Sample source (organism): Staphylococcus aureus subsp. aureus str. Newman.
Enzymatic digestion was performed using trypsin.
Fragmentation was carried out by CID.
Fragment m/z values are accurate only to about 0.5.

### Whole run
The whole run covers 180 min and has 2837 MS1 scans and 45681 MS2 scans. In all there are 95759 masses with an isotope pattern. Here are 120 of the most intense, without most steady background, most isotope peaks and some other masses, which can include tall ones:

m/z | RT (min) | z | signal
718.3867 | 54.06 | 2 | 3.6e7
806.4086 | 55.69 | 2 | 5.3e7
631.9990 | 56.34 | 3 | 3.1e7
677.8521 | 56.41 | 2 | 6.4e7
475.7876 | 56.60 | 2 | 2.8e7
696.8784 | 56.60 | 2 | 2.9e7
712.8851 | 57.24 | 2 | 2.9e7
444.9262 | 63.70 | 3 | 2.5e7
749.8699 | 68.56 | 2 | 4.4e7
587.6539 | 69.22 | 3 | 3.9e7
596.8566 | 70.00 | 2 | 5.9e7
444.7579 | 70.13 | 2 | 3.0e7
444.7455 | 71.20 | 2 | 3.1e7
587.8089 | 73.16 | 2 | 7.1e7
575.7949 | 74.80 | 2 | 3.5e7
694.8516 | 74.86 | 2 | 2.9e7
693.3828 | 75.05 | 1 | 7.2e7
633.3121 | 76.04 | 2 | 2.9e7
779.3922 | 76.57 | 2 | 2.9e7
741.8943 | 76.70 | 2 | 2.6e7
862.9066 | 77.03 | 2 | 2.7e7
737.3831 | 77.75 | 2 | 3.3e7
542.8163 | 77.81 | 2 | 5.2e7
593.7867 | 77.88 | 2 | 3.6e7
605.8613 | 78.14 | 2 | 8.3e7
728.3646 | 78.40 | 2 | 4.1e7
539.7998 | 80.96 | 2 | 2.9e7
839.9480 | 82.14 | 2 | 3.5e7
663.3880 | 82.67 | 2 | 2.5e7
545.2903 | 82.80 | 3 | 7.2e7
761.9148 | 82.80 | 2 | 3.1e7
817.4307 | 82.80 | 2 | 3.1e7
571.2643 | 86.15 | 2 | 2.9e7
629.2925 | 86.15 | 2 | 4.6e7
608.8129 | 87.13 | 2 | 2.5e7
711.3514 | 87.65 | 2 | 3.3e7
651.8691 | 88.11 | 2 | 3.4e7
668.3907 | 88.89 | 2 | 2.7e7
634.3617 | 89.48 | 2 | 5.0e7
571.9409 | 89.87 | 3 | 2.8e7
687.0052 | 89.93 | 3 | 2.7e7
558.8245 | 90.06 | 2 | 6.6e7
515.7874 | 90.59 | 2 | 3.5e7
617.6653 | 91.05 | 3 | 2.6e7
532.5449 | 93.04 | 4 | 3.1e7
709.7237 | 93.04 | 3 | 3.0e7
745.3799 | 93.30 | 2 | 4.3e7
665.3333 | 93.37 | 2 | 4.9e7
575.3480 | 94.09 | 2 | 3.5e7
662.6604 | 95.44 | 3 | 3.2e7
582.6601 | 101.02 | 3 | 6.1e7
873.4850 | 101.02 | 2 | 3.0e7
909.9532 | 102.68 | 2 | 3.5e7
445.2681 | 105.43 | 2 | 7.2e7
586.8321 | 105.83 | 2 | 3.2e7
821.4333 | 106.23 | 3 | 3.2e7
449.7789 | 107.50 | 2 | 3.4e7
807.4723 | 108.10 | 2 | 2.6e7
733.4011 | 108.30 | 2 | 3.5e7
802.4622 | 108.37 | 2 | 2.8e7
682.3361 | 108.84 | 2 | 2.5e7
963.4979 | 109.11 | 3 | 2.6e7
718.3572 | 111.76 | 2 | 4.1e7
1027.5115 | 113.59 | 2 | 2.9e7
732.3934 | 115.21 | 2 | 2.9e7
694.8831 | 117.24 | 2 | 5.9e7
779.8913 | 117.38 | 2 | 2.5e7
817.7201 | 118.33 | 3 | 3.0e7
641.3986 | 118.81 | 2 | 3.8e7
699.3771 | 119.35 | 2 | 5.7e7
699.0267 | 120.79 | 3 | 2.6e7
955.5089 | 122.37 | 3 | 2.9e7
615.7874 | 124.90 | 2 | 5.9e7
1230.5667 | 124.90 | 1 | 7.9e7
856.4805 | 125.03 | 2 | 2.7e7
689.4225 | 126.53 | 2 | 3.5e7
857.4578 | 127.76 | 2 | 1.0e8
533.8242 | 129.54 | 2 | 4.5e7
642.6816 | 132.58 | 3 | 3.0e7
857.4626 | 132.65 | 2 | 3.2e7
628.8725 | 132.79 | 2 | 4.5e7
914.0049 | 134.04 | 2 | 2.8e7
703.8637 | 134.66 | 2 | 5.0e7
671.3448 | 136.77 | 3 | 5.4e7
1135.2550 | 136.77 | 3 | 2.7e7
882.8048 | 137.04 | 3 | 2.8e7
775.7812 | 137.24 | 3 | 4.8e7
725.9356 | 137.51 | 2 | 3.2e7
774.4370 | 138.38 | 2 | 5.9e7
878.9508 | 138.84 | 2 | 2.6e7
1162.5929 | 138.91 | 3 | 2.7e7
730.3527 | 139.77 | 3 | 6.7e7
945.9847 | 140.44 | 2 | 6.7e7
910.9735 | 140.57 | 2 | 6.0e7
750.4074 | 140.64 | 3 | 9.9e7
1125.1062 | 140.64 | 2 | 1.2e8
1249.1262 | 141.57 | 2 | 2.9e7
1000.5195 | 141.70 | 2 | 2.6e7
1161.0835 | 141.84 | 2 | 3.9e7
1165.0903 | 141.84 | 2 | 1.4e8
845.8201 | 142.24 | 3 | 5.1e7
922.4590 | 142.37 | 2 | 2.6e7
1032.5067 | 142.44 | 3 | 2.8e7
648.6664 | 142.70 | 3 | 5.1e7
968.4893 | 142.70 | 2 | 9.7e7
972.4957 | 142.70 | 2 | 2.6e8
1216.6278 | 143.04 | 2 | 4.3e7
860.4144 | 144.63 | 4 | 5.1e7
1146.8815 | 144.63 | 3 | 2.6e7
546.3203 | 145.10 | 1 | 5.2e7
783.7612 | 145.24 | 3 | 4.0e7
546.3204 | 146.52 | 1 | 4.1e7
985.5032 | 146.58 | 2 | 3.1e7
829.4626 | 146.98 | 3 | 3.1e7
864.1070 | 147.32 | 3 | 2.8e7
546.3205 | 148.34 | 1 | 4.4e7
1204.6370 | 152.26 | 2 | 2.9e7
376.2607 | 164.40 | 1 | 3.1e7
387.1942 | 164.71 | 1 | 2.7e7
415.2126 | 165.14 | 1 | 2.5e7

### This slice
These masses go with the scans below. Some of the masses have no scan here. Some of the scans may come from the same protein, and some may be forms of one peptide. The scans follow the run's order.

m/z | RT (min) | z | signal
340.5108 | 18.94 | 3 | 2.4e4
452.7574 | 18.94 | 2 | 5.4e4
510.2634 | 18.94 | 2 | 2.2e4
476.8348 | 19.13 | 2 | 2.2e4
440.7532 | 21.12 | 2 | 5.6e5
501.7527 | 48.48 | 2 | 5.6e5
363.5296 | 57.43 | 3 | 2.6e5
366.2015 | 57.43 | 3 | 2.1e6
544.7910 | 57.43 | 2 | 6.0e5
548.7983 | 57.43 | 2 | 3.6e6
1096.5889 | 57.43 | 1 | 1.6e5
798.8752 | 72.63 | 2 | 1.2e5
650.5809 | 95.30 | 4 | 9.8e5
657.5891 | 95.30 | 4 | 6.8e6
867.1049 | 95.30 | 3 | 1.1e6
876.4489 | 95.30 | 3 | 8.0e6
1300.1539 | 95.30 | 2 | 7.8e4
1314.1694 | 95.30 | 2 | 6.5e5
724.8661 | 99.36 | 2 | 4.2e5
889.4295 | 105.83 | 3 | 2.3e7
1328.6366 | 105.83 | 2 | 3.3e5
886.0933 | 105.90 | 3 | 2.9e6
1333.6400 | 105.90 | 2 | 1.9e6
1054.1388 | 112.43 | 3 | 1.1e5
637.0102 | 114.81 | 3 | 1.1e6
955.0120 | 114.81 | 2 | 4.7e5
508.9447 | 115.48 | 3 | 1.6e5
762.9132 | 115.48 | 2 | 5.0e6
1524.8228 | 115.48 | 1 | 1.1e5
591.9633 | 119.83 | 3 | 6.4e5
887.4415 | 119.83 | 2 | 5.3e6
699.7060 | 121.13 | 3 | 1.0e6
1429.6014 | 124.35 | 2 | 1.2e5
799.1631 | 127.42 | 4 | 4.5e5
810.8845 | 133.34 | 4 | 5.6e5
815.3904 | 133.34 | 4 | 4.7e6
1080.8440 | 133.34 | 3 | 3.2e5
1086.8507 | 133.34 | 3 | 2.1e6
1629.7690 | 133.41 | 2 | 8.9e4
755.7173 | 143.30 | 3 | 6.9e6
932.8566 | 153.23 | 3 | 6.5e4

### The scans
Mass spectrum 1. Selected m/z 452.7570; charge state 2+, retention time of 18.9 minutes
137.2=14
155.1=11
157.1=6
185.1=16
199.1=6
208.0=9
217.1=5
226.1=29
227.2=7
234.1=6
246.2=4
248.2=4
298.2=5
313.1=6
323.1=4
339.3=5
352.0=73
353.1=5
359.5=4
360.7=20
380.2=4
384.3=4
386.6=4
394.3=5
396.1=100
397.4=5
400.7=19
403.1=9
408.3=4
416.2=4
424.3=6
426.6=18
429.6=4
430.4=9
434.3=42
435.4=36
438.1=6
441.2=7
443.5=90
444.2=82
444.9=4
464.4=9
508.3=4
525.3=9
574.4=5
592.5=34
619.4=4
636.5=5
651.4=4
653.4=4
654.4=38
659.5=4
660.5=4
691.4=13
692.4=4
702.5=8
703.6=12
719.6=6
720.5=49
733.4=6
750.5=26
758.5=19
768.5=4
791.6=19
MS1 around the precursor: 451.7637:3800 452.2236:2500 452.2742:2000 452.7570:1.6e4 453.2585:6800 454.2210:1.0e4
Matched peaks: 155.1 = y1, 525.3 = y4, 654.4 = y5, 396.1 = y6++, 750.5 = b6, 137.2 = y1-H2O, 234.1 = b2-NH3, 733.4 = b6-NH3, 443.5 = parent-H2O++
Possible sequences: {"NK(+8)EQLEK(+8)": 0.98}
Protein: Fructose-bisphosphate aldolase class 1 (fda, A6QK93)

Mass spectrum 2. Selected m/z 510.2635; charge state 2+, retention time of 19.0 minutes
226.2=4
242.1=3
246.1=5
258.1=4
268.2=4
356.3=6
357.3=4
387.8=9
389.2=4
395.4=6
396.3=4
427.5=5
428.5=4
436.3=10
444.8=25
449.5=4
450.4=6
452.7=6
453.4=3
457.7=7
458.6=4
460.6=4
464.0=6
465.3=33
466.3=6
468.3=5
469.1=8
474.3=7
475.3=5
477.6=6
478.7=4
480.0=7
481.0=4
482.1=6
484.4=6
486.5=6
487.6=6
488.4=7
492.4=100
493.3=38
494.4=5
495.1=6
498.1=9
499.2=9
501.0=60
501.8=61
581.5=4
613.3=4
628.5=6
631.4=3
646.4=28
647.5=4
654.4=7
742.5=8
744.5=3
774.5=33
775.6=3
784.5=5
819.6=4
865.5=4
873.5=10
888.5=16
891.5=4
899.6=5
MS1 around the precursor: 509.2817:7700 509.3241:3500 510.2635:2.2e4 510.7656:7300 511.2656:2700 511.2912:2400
Matched peaks: 389.2 = y3, 646.4 = y5, 774.5 = y6, 387.8 = y6++, 888.5 = y7, 444.8 = y7++, 246.1 = b2, 631.4 = b5, 744.5 = b6, 873.5 = b7, 628.5 = y5-H2O, 356.3 = b3-H2O, 613.3 = b5-H2O, 501.0 = parent-H2O++, 647.5 = y5 isotope, 775.6 = y6 isotope
Possible sequences: {"MNKEQLEK": 0.99}
Protein: Fructose-bisphosphate aldolase class 1 (fda, A6QK93)

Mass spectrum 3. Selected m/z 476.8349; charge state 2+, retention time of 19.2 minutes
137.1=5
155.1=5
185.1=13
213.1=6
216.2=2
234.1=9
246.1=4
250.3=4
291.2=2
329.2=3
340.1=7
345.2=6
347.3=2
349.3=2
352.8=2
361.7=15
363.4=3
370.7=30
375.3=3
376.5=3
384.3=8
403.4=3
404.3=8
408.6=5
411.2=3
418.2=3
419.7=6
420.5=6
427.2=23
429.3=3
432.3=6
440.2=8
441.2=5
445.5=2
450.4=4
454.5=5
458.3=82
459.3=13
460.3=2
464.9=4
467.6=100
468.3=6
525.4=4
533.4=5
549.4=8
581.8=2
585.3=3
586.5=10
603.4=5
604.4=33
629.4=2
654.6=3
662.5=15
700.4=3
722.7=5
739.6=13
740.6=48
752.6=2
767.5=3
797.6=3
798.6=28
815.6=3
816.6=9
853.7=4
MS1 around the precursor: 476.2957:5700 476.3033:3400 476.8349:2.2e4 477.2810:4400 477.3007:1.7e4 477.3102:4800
Matched peaks: 155.1 = y1, 291.2 = y2, 404.3 = y3, 533.4 = y4, 604.4 = y5, 740.6 = y6, 370.7 = y6++, 853.7 = y7, 213.1 = b2, 349.3 = b3, 549.4 = b5, 662.5 = b6, 798.6 = b7, 137.1 = y1-H2O, 586.5 = y5-H2O, 403.4 = b4-NH3, 185.1 = a2, 467.6 = parent-H2O++
Possible sequences: {"VLK(+8)AELK(+8)K(+8)": 0.99}
Protein: Fructose-bisphosphate aldolase class 1 (fda, A6QK93)

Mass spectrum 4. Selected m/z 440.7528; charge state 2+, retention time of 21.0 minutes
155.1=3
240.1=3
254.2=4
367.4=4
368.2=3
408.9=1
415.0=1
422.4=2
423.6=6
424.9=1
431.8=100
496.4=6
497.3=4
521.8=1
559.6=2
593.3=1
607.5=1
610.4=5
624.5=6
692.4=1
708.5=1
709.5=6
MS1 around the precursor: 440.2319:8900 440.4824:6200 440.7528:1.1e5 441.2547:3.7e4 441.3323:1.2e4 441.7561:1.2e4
Matched peaks: 155.1 = y1, 254.2 = y2, 367.4 = y3, 496.4 = y4, 624.5 = y5, 240.1 = b2-NH3, 610.4 = b5-NH3, 709.5 = b6-NH3, 431.8 = parent-H2O++
Possible sequences: {"QQQEIVK(+8)": 0.99}
Protein: Glucose-6-phosphate isomerase (pgi, A6QFH3)

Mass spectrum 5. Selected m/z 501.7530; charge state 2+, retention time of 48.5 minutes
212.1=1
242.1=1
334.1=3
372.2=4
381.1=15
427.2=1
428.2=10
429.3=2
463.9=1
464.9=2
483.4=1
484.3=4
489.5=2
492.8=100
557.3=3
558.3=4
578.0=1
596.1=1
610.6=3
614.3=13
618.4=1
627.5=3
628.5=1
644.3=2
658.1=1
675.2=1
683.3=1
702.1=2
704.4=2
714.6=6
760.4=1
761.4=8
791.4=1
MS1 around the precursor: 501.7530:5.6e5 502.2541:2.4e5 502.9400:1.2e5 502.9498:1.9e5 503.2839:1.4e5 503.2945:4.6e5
Matched peaks: 428.2 = y4, 614.3 = y6, 761.4 = y7, 381.1 = y7++, 372.2 = b3-NH3, 558.3 = b5-NH3, 644.3 = b6-H2O, 492.8 = parent-H2O++
Possible sequences: {"QLFGESEGK(+8)": 0.99}
Protein: Glucose-6-phosphate isomerase (pgi, A6QFH3)

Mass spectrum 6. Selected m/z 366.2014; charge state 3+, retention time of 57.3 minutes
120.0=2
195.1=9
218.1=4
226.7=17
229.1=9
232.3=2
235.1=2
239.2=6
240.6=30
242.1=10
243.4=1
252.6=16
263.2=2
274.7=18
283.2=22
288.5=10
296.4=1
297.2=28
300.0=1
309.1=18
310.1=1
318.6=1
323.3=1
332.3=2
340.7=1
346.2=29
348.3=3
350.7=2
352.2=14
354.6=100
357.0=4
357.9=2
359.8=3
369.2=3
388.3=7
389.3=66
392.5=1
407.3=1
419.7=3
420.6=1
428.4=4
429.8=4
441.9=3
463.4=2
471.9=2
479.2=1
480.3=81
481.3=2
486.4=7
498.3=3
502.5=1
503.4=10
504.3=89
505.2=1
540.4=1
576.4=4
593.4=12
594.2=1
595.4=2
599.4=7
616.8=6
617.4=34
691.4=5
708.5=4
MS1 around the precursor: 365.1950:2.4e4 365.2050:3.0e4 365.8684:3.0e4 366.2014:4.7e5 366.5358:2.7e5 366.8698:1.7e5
Matched peaks: 242.1 = y2, 389.3 = y3, 504.3 = y4, 252.6 = y4++, 617.4 = y5, 309.1 = y5++, 429.8 = y7++, 498.3 = y8++, 239.2 = b2, 352.2 = b3, 480.3 = b4, 240.6 = b4++, 593.4 = b5, 297.2 = b5++, 708.5 = b6, 354.6 = b6++, 428.4 = b7++, 599.4 = y5-H2O, 691.4 = b6-NH3, 346.2 = b6-NH3++ or b6-H2O++, 481.3 = b4 isotope, 505.2 = y4 isotope, 594.2 = b5 isotope
Possible sequences: {"THIQLDFSK(+8)": 0.99}
Protein: Glucose-6-phosphate isomerase (pgi, A6QFH3)

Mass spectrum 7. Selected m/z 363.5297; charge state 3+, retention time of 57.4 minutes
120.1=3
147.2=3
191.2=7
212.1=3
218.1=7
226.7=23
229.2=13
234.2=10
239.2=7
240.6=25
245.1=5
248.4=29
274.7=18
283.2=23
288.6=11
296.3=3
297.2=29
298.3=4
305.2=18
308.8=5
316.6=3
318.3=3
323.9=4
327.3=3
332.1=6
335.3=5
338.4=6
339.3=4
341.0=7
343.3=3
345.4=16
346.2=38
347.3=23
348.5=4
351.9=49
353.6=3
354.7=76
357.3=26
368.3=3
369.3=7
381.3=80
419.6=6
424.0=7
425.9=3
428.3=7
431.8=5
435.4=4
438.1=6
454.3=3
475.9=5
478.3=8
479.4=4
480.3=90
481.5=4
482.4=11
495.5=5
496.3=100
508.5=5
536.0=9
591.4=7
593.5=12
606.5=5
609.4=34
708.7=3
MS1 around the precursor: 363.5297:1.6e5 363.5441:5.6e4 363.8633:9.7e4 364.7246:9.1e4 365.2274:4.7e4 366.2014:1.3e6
Relative to scan 6, the neutral mass is about 8.02 Da lighter. The peaks in common include that scan's b2, b4, b4++, b5, b5++, b6++ and b7++. Shifted by that mass, divided by the ion's charge: scan 6's y2 to 234.2, y3 to 381.3, y4 to 496.3, y5 to 609.4, y5++ to 305.2.
Matched peaks: 147.2 = y1, 234.2 = y2, 381.3 = y3, 496.3 = y4, 609.4 = y5, 305.2 = y5++, 369.3 = y6++, 425.9 = y7++, 239.2 = b2, 480.3 = b4, 240.6 = b4++, 593.5 = b5, 297.2 = b5++, 354.7 = b6++, 428.3 = b7++, 478.3 = y4-H2O, 481.5 = b4 isotope
Possible sequences: {"THIQLDFSK": 0.99}
Protein: Glucose-6-phosphate isomerase (pgi, A6QFH3)

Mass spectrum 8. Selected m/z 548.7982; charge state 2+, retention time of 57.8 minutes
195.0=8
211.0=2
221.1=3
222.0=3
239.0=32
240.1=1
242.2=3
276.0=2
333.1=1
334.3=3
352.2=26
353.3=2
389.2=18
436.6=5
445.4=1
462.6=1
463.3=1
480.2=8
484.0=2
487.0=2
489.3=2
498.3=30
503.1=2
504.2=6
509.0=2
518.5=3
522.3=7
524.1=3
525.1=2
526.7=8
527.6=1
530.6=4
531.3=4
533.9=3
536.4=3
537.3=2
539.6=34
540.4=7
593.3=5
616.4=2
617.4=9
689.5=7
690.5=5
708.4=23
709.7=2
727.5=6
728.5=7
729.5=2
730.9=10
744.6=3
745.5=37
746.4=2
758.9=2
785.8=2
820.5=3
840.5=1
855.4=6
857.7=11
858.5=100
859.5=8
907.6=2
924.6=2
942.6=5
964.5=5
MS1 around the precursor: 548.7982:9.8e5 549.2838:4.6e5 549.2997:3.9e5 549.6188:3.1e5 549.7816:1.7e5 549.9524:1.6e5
Same neutral mass as scan 6, at another charge and at about the same time. Recurring here: that scan's b4, b5, b6, y2, y3, y4, y5 and y8++.
Matched peaks: 242.2 = y2, 389.2 = y3, 504.2 = y4, 617.4 = y5, 745.5 = y6, 858.5 = y7, 498.3 = y8++, 239.0 = b2, 352.2 = b3, 480.2 = b4, 593.3 = b5, 708.4 = b6, 855.4 = b7, 942.6 = b8, 727.5 = y6-H2O, 221.1 = b2-H2O, 334.3 = b3-H2O, 539.6 = parent-H2O++, 353.3 = b3 isotope, 746.4 = y6 isotope, 859.5 = y7 isotope
Possible sequences: {"THIQLDFSK(+8)": 0.99}
Protein: Glucose-6-phosphate isomerase (pgi, A6QFH3)

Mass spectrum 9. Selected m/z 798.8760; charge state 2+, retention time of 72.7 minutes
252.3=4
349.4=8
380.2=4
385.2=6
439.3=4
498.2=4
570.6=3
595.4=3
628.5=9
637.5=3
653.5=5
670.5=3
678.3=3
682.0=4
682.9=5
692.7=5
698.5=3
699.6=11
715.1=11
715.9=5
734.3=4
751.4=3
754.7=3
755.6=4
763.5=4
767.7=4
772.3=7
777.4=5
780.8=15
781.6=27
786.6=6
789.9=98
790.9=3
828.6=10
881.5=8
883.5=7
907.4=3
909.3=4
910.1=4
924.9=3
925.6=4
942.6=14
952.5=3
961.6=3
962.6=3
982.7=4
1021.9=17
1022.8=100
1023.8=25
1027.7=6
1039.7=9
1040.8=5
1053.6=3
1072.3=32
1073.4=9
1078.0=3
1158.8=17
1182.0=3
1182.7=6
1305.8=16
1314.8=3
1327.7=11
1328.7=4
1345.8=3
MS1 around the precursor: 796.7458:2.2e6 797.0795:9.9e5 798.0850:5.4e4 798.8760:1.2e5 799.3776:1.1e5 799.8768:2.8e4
Matched peaks: 252.3 = y2, 380.2 = y3, 628.5 = y5, 699.6 = y6, 828.6 = y7, 942.6 = y8, 1158.8 = y10, 1305.8 = y11, 653.5 = y11++, 439.3 = b3, 1345.8 = b11, 925.6 = y8-NH3, 637.5 = b5-H2O, 751.4 = b6-H2O, 881.5 = b7-NH3, 952.5 = b8-NH3, 1327.7 = b11-H2O, 789.9 = parent-H2O++
Possible sequences: {"QYFSENEATFQPK(+8)": 0.99}
Protein: Prephenate dehydratase (NWMN_1853, A0A0H3KDU2)

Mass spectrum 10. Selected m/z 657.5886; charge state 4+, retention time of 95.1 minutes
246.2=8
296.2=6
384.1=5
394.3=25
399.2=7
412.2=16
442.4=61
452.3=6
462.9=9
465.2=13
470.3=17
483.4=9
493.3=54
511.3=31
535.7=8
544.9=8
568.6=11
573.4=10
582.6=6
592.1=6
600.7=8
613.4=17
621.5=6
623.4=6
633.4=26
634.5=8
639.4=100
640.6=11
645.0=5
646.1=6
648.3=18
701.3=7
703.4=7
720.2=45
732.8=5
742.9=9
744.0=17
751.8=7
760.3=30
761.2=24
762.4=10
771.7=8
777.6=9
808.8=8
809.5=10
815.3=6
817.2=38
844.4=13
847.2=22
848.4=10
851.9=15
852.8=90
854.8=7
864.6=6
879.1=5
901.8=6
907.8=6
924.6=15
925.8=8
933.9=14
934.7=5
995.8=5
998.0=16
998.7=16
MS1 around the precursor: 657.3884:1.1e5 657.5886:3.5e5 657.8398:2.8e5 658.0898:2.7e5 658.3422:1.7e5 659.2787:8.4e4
Matched peaks: 399.2 = y3, 470.3 = y4, 633.4 = y5, 924.6 = y7, 462.9 = y7++, 703.4 = b12++, 760.3 = b13++, 817.2 = b14++, 852.8 = b15++, 933.9 = b16++, 998.0 = b17++, 720.2 = b18+++, 744.0 = b19+++, 777.6 = b20+++, 452.3 = y4-H2O, 634.5 = y5 isotope, 925.8 = y7 isotope
Possible sequences: {"AR(+10)EELSSDK(+8)LEENIAYQYATIR(+10)": 0.99}
Protein: Glucose-6-phosphate isomerase (pgi, A6QFH3)

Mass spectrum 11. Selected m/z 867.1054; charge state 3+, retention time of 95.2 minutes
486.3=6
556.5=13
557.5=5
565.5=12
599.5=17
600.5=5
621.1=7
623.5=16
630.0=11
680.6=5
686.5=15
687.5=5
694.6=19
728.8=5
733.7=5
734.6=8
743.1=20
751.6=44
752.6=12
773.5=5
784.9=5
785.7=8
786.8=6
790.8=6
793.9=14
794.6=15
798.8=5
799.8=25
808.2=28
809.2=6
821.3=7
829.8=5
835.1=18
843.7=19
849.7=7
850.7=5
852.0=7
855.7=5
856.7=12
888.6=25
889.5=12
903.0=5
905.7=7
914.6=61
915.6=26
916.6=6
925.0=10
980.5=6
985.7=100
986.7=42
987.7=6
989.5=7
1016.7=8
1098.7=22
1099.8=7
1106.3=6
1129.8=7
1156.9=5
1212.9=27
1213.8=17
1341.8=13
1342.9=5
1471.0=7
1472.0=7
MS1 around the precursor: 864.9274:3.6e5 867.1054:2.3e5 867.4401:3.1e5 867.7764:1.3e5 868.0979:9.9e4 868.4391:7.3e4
Matched peaks: 623.5 = y5, 751.6 = y6, 914.6 = y7, 985.7 = y8, 1098.7 = y9, 1212.9 = y10, 1341.8 = y11, 1471.0 = y12, 856.7 = y14++, 486.3 = b4, 599.5 = b5, 686.5 = b6, 773.5 = b7, 888.6 = b8, 1016.7 = b9, 1129.8 = b10, 565.5 = b10++, 630.0 = b11++, 694.6 = b12++, 808.2 = b14++, 925.0 = b16++, 1106.3 = b19++, 1156.9 = b20++, 734.6 = y6-NH3, 843.7 = b15++ or y21+++, 600.5 = b5 isotope, 687.5 = b6 isotope, 752.6 = y6 isotope, 889.5 = b8 isotope, 915.6 = y7 isotope, 986.7 = y8 isotope, 1099.8 = y9 isotope, 1213.8 = y10 isotope, 1342.9 = y11 isotope, 1472.0 = y12 isotope
Possible sequences: {"AREELSSDKLEENIAYQYATIR": 0.99}
Protein: Glucose-6-phosphate isomerase (pgi, A6QFH3)

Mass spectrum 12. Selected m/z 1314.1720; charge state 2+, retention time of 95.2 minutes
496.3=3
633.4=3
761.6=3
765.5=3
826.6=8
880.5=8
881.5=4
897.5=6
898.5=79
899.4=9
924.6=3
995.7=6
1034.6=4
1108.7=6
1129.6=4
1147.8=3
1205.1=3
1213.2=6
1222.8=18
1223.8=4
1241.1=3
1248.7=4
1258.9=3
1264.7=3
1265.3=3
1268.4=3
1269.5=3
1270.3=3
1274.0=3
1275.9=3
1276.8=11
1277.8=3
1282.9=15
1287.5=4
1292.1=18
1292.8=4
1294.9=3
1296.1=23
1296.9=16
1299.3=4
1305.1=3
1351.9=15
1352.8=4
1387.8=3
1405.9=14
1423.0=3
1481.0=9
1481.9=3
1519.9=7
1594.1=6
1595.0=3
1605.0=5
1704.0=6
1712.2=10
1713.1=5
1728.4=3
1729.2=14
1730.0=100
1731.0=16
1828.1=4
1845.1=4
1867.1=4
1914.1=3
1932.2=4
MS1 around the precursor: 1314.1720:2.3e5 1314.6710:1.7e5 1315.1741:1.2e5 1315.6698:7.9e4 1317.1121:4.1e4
Matched peaks: 633.4 = y5, 761.6 = y6, 924.6 = y7, 995.7 = y8, 1108.7 = y9, 1222.8 = y10, 1351.9 = y11, 1481.0 = y12, 1594.1 = y13, 1730.0 = y14, 1845.1 = y15, 1932.2 = y16, 496.3 = b4, 898.5 = b8, 1034.6 = b9, 1147.8 = b10, 1276.8 = b11, 1405.9 = b12, 1519.9 = b13, 1704.0 = b15, 1867.1 = b16, 1712.2 = y14-H2O, 1828.1 = y15-NH3, 1914.1 = y16-H2O, 765.5 = b7-H2O, 880.5 = b8-H2O, 1258.9 = b11-H2O, 1387.8 = b12-H2O, 1605.0 = a14, 899.4 = b8 isotope, 1223.8 = y10 isotope, 1277.8 = b11 isotope, 1352.8 = y11 isotope, 1481.9 = y12 isotope, 1595.0 = y13 isotope, 1731.0 = y14 isotope
Possible sequences: {"AR(+10)EELSSDK(+8)LEENIAYQYATIR(+10)": 0.99}
Protein: Glucose-6-phosphate isomerase (pgi, A6QFH3)

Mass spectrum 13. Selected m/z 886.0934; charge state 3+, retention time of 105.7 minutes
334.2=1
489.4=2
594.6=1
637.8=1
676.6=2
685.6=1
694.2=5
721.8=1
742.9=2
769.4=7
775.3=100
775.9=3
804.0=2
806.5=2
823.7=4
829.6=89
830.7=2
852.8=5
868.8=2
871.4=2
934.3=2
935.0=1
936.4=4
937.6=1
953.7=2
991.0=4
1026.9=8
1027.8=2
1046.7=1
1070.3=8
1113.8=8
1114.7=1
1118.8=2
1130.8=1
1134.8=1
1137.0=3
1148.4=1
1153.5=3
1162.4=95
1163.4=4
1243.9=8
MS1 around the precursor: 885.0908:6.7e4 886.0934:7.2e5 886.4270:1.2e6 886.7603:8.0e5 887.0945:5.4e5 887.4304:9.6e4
Matched peaks: 1137.0 = y10, 694.2 = y12++, 991.0 = y17++, 1070.3 = y19++, 1113.8 = y20++, 1162.4 = y21++, 775.3 = y21+++, 1243.9 = y22++, 829.6 = y22+++
Possible sequences: {"GIYPSSANYTTDLHSLGQYVQEGR": 0.99}
Protein: Glucose-6-phosphate isomerase (pgi, A6QFH3)

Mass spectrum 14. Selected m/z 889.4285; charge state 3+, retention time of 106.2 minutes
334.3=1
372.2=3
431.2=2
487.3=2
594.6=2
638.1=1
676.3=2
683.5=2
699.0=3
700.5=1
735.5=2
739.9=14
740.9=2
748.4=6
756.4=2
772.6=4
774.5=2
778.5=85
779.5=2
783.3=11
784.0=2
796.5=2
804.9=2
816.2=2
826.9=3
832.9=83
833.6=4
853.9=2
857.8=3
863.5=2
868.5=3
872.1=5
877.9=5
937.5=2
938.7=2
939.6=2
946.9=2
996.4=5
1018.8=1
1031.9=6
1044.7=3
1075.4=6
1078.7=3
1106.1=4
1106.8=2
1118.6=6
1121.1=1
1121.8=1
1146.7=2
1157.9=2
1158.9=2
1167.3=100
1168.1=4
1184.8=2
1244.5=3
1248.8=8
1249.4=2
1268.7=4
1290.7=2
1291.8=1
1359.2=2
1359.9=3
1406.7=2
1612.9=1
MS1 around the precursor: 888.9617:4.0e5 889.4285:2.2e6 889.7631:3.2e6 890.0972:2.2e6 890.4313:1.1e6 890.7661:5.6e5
Against scan 13, the neutral mass is about 10.01 Da heavier. Moved by the same mass, divided by the ion's charge: that scan's y12++ to 699.0, y20++ to 1118.6, y21++ to 1167.3, y21+++ to 778.5, y22++ to 1248.8.
Matched peaks: 699.0 = y12++, 756.4 = y13++, 857.8 = y15++, 1118.6 = y20++, 1167.3 = y21++, 778.5 = y21+++, 1248.8 = y22++, 832.9 = y22+++, 739.9 = y20-H2O+++
Possible sequences: {"GIYPSSANYTTDLHSLGQYVQEGR(+10)": 0.99}
Protein: Glucose-6-phosphate isomerase (pgi, A6QFH3)

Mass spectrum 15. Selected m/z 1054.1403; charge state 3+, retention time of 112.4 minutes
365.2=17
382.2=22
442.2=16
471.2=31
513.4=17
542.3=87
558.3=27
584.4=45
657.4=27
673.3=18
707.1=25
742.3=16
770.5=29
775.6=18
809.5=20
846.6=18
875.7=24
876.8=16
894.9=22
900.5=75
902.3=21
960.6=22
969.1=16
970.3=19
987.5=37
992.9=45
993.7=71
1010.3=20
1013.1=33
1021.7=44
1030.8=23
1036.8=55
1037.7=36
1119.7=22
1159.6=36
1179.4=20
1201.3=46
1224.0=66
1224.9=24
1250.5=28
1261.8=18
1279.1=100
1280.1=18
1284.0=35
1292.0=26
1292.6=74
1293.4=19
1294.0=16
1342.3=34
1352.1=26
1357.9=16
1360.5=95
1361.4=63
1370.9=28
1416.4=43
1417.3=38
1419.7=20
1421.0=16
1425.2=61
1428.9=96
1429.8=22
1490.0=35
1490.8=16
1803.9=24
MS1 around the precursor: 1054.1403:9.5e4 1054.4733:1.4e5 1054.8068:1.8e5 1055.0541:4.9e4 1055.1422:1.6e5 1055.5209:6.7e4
Matched peaks: 558.3 = y4, 657.4 = y5, 770.5 = y6, 775.6 = y12++, 584.4 = y14+++, 1021.7 = y16++, 1250.5 = y20++, 1360.5 = y22++, 1030.8 = y25+++, 442.2 = b4, 1119.7 = b10, 1370.9 = b23++, 875.7 = b8 or y14++, 992.9 = b17++ or y24+++
Possible sequences: {"ALKEYGVNEDQYSNEDEMFQLVHDMR": 0.90}
Protein: Fructose-bisphosphate aldolase class 1 (fda, A6QK93)

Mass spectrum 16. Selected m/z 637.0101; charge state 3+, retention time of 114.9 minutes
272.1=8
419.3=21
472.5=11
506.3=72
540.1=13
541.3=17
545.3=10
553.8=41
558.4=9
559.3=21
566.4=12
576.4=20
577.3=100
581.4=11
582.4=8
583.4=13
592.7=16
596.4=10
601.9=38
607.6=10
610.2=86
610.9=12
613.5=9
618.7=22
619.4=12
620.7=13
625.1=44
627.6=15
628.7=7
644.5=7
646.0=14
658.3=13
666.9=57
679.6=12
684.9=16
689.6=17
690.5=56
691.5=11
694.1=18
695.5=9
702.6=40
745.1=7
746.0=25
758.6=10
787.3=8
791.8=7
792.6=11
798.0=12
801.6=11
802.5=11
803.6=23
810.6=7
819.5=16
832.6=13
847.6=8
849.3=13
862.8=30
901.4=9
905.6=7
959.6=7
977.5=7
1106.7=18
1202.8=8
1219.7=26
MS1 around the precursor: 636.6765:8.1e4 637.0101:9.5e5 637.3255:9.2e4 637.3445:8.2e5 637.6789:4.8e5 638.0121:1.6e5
Matched peaks: 272.1 = y2, 419.3 = y3, 506.3 = y4, 577.3 = y5, 690.5 = y6, 803.6 = y7, 684.9 = y12++, 798.0 = y14++, 541.3 = b5, 792.6 = b7, 977.5 = b9, 1106.7 = b10, 553.8 = b10++, 1219.7 = b11, 610.2 = b11++, 666.9 = b12++, 702.6 = b13++, 746.0 = b14++, 819.5 = b15++, 959.6 = b9-H2O, 1202.8 = b11-NH3, 810.6 = b15-H2O++, 559.3 = y5-H2O or y10++, 862.8 = y15++ or b16++, 691.5 = y6 isotope
Possible sequences: {"ANELLK(+8)DNAELIASFSR(+10)": 0.99}
Protein: Fructose-bisphosphate aldolase class 1 (fda, A6QK93)

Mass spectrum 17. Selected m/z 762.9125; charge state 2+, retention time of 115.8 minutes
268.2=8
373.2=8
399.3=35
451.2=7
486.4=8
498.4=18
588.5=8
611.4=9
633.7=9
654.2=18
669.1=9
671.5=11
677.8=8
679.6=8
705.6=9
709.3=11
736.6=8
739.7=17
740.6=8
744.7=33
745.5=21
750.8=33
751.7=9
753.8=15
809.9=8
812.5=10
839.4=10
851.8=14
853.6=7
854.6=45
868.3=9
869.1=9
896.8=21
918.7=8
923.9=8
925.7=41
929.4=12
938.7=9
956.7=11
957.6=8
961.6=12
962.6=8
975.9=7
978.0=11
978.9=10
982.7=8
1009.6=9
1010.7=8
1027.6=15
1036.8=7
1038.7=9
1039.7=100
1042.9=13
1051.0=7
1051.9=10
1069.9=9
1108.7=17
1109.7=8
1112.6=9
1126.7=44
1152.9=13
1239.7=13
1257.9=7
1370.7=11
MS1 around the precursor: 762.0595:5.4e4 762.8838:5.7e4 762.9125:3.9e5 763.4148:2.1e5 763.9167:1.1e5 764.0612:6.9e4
Matched peaks: 399.3 = y3, 498.4 = y4, 854.6 = y7, 925.7 = y8, 1039.7 = y9, 1152.9 = y10, 373.2 = b4, 486.4 = b5, 671.5 = b7, 1027.6 = b10, 1126.7 = b11, 1257.9 = b12, 1370.7 = b13, 268.2 = b3-H2O, 1009.6 = b10-H2O, 1108.7 = b11-H2O, 611.4 = y5 or y11-H2O++, 1239.7 = y11 or b12-H2O
Possible sequences: {"GLDSLNADQLVMLK(+8)": 0.99}
Protein: Fructose-bisphosphate aldolase class 1 (fda, A6QK93)

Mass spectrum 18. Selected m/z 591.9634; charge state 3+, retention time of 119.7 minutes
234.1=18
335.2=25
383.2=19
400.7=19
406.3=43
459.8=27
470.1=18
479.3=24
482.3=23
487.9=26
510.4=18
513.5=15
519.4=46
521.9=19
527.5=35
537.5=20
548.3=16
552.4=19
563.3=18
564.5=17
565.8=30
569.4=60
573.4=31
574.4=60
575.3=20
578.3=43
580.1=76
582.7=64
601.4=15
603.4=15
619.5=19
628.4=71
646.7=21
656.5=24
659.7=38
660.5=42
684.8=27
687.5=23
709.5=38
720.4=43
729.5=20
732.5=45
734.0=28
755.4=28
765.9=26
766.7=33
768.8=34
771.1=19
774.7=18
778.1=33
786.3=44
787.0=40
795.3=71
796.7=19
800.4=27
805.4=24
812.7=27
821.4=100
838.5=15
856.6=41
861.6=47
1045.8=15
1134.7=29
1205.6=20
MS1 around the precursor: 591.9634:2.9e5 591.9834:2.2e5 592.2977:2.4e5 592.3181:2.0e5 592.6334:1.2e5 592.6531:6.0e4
Matched peaks: 383.2 = y3, 482.3 = y4, 569.4 = y5, 755.4 = y7, 459.8 = y8++, 709.5 = y13++, 795.3 = y15++, 527.5 = b6, 656.5 = b7, 856.6 = b9, 510.4 = b10++, 1134.7 = b11, 1205.6 = b12, 603.4 = b12++, 821.4 = b16++, 552.4 = y5-NH3, 838.5 = b9-H2O, 687.5 = b14-H2O++, 812.7 = b16-H2O++
Possible sequences: {"ALGDAVESIYDASVNK(+8)N": 0.99}
Protein: Fructose-bisphosphate aldolase class 1 (fda, A6QK93)

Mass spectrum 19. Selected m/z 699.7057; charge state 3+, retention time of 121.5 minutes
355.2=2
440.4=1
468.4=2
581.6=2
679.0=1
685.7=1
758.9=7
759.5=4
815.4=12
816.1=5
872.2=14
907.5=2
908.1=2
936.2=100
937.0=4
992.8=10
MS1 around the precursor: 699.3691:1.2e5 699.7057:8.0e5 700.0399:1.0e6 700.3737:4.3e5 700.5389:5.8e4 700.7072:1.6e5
Matched peaks: 758.9 = y12++, 815.4 = y13++, 872.2 = y14++, 936.2 = y16++, 992.8 = y17++, 468.4 = b5
Possible sequences: {"ILGAILFEQTMDR(+10)EVESK(+8)": 0.90}
Protein: Fructose-bisphosphate aldolase class 1 (fda, A6QK93)

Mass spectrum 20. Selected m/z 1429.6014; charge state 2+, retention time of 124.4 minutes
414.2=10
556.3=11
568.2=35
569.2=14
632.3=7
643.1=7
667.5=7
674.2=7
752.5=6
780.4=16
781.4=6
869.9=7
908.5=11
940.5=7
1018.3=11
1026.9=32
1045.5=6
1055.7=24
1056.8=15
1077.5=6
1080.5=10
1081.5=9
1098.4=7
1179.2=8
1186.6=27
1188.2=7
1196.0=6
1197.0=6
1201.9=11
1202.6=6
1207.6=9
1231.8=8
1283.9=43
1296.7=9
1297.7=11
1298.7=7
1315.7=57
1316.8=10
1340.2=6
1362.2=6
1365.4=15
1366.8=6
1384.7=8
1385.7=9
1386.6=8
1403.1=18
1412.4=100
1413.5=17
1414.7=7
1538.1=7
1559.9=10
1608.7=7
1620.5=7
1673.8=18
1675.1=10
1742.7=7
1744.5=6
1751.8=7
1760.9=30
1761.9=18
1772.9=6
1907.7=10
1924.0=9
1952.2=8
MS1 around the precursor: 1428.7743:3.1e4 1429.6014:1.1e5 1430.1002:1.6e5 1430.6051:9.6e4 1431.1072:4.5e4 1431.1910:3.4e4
Matched peaks: 568.2 = y4, 667.5 = y5, 780.4 = y6, 908.5 = y7, 1055.7 = y8, 1186.6 = y9, 1315.7 = y10, 1559.9 = y12, 1673.8 = y13, 1760.9 = y14, 1924.0 = y15, 1026.9 = y16++, 1283.9 = y21++, 1365.4 = y22++, 1098.4 = b9, 414.2 = y3-NH3, 1297.7 = y10-H2O, 1742.7 = y14-H2O, 674.2 = b6-H2O, 1080.5 = b9-H2O, 569.2 = y4 isotope, 781.4 = y6 isotope, 1056.8 = y8 isotope, 1298.7 = y10-H2O isotope, 1316.8 = y10 isotope, 1761.9 = y14 isotope
Possible sequences: {"EYGVNEDQYSNEDEMFQLVHDMR(+10)": 0.99}
Protein: Fructose-bisphosphate aldolase class 1 (fda, A6QK93)

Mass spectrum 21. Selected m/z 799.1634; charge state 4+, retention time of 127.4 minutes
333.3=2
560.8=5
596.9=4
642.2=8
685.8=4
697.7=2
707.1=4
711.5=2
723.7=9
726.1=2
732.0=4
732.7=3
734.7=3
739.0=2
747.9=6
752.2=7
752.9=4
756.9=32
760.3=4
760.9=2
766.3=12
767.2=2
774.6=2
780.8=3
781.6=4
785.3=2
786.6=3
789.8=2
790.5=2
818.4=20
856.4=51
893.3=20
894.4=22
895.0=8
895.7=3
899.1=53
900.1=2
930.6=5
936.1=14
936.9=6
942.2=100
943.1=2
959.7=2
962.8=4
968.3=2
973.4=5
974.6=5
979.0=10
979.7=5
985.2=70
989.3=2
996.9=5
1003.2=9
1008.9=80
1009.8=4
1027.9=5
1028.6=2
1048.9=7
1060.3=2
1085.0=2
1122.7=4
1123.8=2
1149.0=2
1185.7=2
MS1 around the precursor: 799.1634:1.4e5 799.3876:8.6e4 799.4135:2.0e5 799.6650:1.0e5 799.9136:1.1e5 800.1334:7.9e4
Matched peaks: 894.4 = y15++, 962.8 = y16++, 723.7 = y18+++, 766.3 = y19+++, 818.4 = y21+++, 856.4 = y22+++, 942.2 = y24+++, 985.2 = y25+++, 1008.9 = y26+++, 936.1 = y24-H2O+++, 979.0 = y25-H2O+++, 899.1 = y23+++ or b24+++
Possible sequences: {"GLAEEQNGVQLMK(+8)PIDNLDNLLDR(+10)ANER(+10)": 0.99}
Protein: Fructose-bisphosphate aldolase class 1 (fda, A6QK93)

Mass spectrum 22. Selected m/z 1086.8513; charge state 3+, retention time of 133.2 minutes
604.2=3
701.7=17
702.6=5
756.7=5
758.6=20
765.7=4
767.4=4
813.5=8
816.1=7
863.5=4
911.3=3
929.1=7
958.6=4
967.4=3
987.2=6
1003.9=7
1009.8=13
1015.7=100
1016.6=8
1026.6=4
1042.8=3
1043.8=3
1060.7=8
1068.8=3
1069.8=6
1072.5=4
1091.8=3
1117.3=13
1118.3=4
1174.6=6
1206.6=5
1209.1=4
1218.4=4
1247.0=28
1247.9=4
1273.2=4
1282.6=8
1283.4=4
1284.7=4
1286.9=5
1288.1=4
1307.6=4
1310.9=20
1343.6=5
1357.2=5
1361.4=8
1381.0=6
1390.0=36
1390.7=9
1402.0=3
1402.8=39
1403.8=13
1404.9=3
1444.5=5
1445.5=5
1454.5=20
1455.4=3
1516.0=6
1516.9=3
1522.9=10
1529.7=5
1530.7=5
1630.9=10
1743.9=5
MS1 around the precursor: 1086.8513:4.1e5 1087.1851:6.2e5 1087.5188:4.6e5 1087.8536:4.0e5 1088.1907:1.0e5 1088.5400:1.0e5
Matched peaks: 813.5 = y6, 1091.8 = y8, 1206.6 = y9, 1402.8 = y11, 701.7 = y11++, 1516.0 = y12, 758.6 = y12++, 1630.9 = y13, 816.1 = y13++, 958.6 = y15++, 987.2 = y16++, 1117.3 = y18++, 1174.6 = y19++, 1218.4 = y20++, 1247.0 = y21++, 1310.9 = y23++, 1361.4 = y24++, 1390.0 = y25++, 1454.5 = y26++, 1522.9 = y27++, 1015.7 = y27+++, 767.4 = b8, 1026.6 = b11, 1286.9 = b13, 1343.6 = b14, 1529.7 = b15, 765.7 = b15++, 1743.9 = b17, 929.1 = b18++, 1009.8 = y27-H2O+++, 1282.6 = y22++ or b24-H2O++, 1288.1 = b13 isotope, 1403.8 = y11 isotope, 1516.9 = y12 isotope, 1530.7 = b15 isotope
Possible sequences: {"TIHEGTGAGSDFLGWVDLPVDYDK(+8)EEFSR(+10)": 0.99}
Protein: Glucose-6-phosphate isomerase (pgi, A6QFH3)

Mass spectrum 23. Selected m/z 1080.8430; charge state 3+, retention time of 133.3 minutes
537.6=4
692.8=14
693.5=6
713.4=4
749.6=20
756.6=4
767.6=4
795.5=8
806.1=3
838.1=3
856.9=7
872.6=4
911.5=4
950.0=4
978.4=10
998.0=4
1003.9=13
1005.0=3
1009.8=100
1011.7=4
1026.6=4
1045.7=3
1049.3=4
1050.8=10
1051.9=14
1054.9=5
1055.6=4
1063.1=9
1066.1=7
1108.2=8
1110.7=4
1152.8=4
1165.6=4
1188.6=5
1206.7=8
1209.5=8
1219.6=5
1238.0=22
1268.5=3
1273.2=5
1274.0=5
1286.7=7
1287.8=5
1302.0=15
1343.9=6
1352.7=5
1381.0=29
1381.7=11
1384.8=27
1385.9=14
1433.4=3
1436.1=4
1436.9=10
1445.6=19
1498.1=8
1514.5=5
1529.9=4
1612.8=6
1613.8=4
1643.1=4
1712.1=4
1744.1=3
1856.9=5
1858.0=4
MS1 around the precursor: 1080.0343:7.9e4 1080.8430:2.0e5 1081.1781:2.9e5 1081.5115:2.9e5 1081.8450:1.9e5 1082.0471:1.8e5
Relative to scan 22, the neutral mass is about 18.02 Da lighter. Shared peaks include scan 22's b8, b11, b13, b15 and b17. Moved by the same mass, divided by the ion's charge: that scan's y6 to 795.5, y9 to 1188.6, y11 to 1384.8, y11++ to 692.8, y13 to 1612.8.
Matched peaks: 795.5 = y6, 537.6 = y8++, 1188.6 = y9, 1384.8 = y11, 692.8 = y11++, 1612.8 = y13, 1712.1 = y14, 978.4 = y16++, 1108.2 = y18++, 1165.6 = y19++, 1238.0 = y21++, 1273.2 = y22++, 1302.0 = y23++, 1381.0 = y25++, 1445.6 = y26++, 1009.8 = y27+++, 767.6 = b8, 911.5 = b10, 1026.6 = b11, 1286.7 = b13, 1529.9 = b15, 1744.1 = b17, 872.6 = b17++, 1856.9 = b18, 1055.6 = y8-H2O, 756.6 = b15-H2O++, 749.6 = y12++ or b8-H2O, 1003.9 = y27-H2O+++ or y27-NH3+++, 1385.9 = y11 isotope, 1613.8 = y13 isotope, 1858.0 = b18 isotope
Possible sequences: {"TIHEGTGAGSDFLGWVDLPVDYDKEEFSR": 0.99}
Protein: Glucose-6-phosphate isomerase (pgi, A6QFH3)

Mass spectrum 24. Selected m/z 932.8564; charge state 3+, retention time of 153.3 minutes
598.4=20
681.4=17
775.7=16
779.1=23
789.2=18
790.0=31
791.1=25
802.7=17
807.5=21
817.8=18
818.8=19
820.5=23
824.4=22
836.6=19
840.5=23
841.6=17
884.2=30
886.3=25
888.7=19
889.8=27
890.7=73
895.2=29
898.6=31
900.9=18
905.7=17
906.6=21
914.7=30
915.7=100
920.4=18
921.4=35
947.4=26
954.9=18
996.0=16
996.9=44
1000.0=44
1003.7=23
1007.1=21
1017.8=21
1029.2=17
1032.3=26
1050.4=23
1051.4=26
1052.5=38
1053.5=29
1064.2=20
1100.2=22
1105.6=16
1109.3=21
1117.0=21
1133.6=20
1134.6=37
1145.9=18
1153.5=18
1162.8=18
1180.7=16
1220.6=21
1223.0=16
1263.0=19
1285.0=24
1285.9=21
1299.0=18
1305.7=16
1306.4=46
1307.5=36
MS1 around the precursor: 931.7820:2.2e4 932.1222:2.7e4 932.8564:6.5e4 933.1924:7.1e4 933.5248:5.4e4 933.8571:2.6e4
Matched peaks: 598.4 = y6, 890.7 = y18++, 1003.7 = y20++, 1032.3 = y21++, 1100.2 = b22++
Possible sequences: {"YSVLTAVGLLPIATAGINIEAMMIGAAK(+8)": 0.25}
Protein: Glucose-6-phosphate isomerase (pgi, A6QFH3), if the peptide is right

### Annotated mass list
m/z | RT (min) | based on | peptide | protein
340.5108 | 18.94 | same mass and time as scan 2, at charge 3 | MNKEQLEK | fda
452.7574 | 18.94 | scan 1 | NK(+8)EQLEK(+8) | fda
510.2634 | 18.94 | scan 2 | MNKEQLEK | fda
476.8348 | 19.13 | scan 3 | VLK(+8)AELK(+8)K(+8) | fda
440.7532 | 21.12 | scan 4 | QQQEIVK(+8) | pgi
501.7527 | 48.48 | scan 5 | QLFGESEGK(+8) | pgi
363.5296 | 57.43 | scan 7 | THIQLDFSK | pgi
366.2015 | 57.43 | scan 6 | THIQLDFSK(+8) | pgi
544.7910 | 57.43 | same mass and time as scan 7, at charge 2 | THIQLDFSK | pgi
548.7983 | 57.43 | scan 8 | THIQLDFSK(+8) | pgi
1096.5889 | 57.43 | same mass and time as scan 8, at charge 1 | THIQLDFSK(+8) | pgi
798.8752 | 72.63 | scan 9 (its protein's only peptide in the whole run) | QYFSENEATFQPK(+8) | Prephenate dehydratase (A0A0H3KDU2) (rests on one peptide)
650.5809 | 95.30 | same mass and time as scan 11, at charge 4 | AREELSSDKLEENIAYQYATIR | pgi
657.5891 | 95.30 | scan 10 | AR(+10)EELSSDK(+8)LEENIAYQYATIR(+10) | pgi
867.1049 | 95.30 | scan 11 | AREELSSDKLEENIAYQYATIR | pgi
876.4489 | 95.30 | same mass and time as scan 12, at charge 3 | AR(+10)EELSSDK(+8)LEENIAYQYATIR(+10) | pgi
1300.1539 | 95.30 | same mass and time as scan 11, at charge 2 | AREELSSDKLEENIAYQYATIR | pgi
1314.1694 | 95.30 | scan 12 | AR(+10)EELSSDK(+8)LEENIAYQYATIR(+10) | pgi
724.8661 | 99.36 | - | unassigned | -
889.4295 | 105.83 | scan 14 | GIYPSSANYTTDLHSLGQYVQEGR(+10) | pgi
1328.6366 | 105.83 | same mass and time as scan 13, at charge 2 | GIYPSSANYTTDLHSLGQYVQEGR | pgi
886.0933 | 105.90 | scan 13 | GIYPSSANYTTDLHSLGQYVQEGR | pgi
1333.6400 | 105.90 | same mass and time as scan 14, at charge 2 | GIYPSSANYTTDLHSLGQYVQEGR(+10) | pgi
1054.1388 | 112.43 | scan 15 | ALKEYGVNEDQYSNEDEMFQLVHDMR | fda
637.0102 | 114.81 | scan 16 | ANELLK(+8)DNAELIASFSR(+10) | fda
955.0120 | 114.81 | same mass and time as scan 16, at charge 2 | ANELLK(+8)DNAELIASFSR(+10) | fda
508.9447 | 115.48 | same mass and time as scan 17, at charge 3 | GLDSLNADQLVMLK(+8) | fda
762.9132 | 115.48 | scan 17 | GLDSLNADQLVMLK(+8) | fda
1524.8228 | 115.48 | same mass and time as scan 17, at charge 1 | GLDSLNADQLVMLK(+8) | fda
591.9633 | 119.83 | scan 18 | ALGDAVESIYDASVNK(+8)N | fda
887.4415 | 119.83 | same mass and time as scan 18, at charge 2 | ALGDAVESIYDASVNK(+8)N | fda
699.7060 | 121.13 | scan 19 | ILGAILFEQTMDR(+10)EVESK(+8) | fda
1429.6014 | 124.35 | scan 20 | EYGVNEDQYSNEDEMFQLVHDMR(+10) | fda
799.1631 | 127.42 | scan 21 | GLAEEQNGVQLMK(+8)PIDNLDNLLDR(+10)ANER(+10) | fda
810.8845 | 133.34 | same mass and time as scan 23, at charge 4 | TIHEGTGAGSDFLGWVDLPVDYDKEEFSR | pgi
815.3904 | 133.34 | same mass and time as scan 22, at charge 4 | TIHEGTGAGSDFLGWVDLPVDYDK(+8)EEFSR(+10) | pgi
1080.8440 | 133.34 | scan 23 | TIHEGTGAGSDFLGWVDLPVDYDKEEFSR | pgi
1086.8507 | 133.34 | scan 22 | TIHEGTGAGSDFLGWVDLPVDYDK(+8)EEFSR(+10) | pgi
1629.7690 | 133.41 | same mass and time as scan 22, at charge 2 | TIHEGTGAGSDFLGWVDLPVDYDK(+8)EEFSR(+10) | pgi
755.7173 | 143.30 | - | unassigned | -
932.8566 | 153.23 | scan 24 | YSVLTAVGLLPIATAGINIEAMMIGAAK(+8) (only a guess) | pgi, if the peptide is right

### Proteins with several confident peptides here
- Scans 1, 2, 3, 15, 16, 17, 18, 19, 20 and 21: 10 peptides of Fructose-bisphosphate aldolase class 1 (fda, A6QK93). These scans cover residues 1-8, 29-54, 68-85, 105-132, 191-212, 246-262 and 280-296 of its 296 residues.
- Scans 4, 5, 6, 7, 8, 10, 11, 12, 13, 14, 22 and 23: 6 peptides of Glucose-6-phosphate isomerase (pgi, A6QFH3). These scans cover residues 2-10, 22-28, 33-61, 231-252, 281-289 and 293-316 of its 443 residues. Scan 24 may belong here too.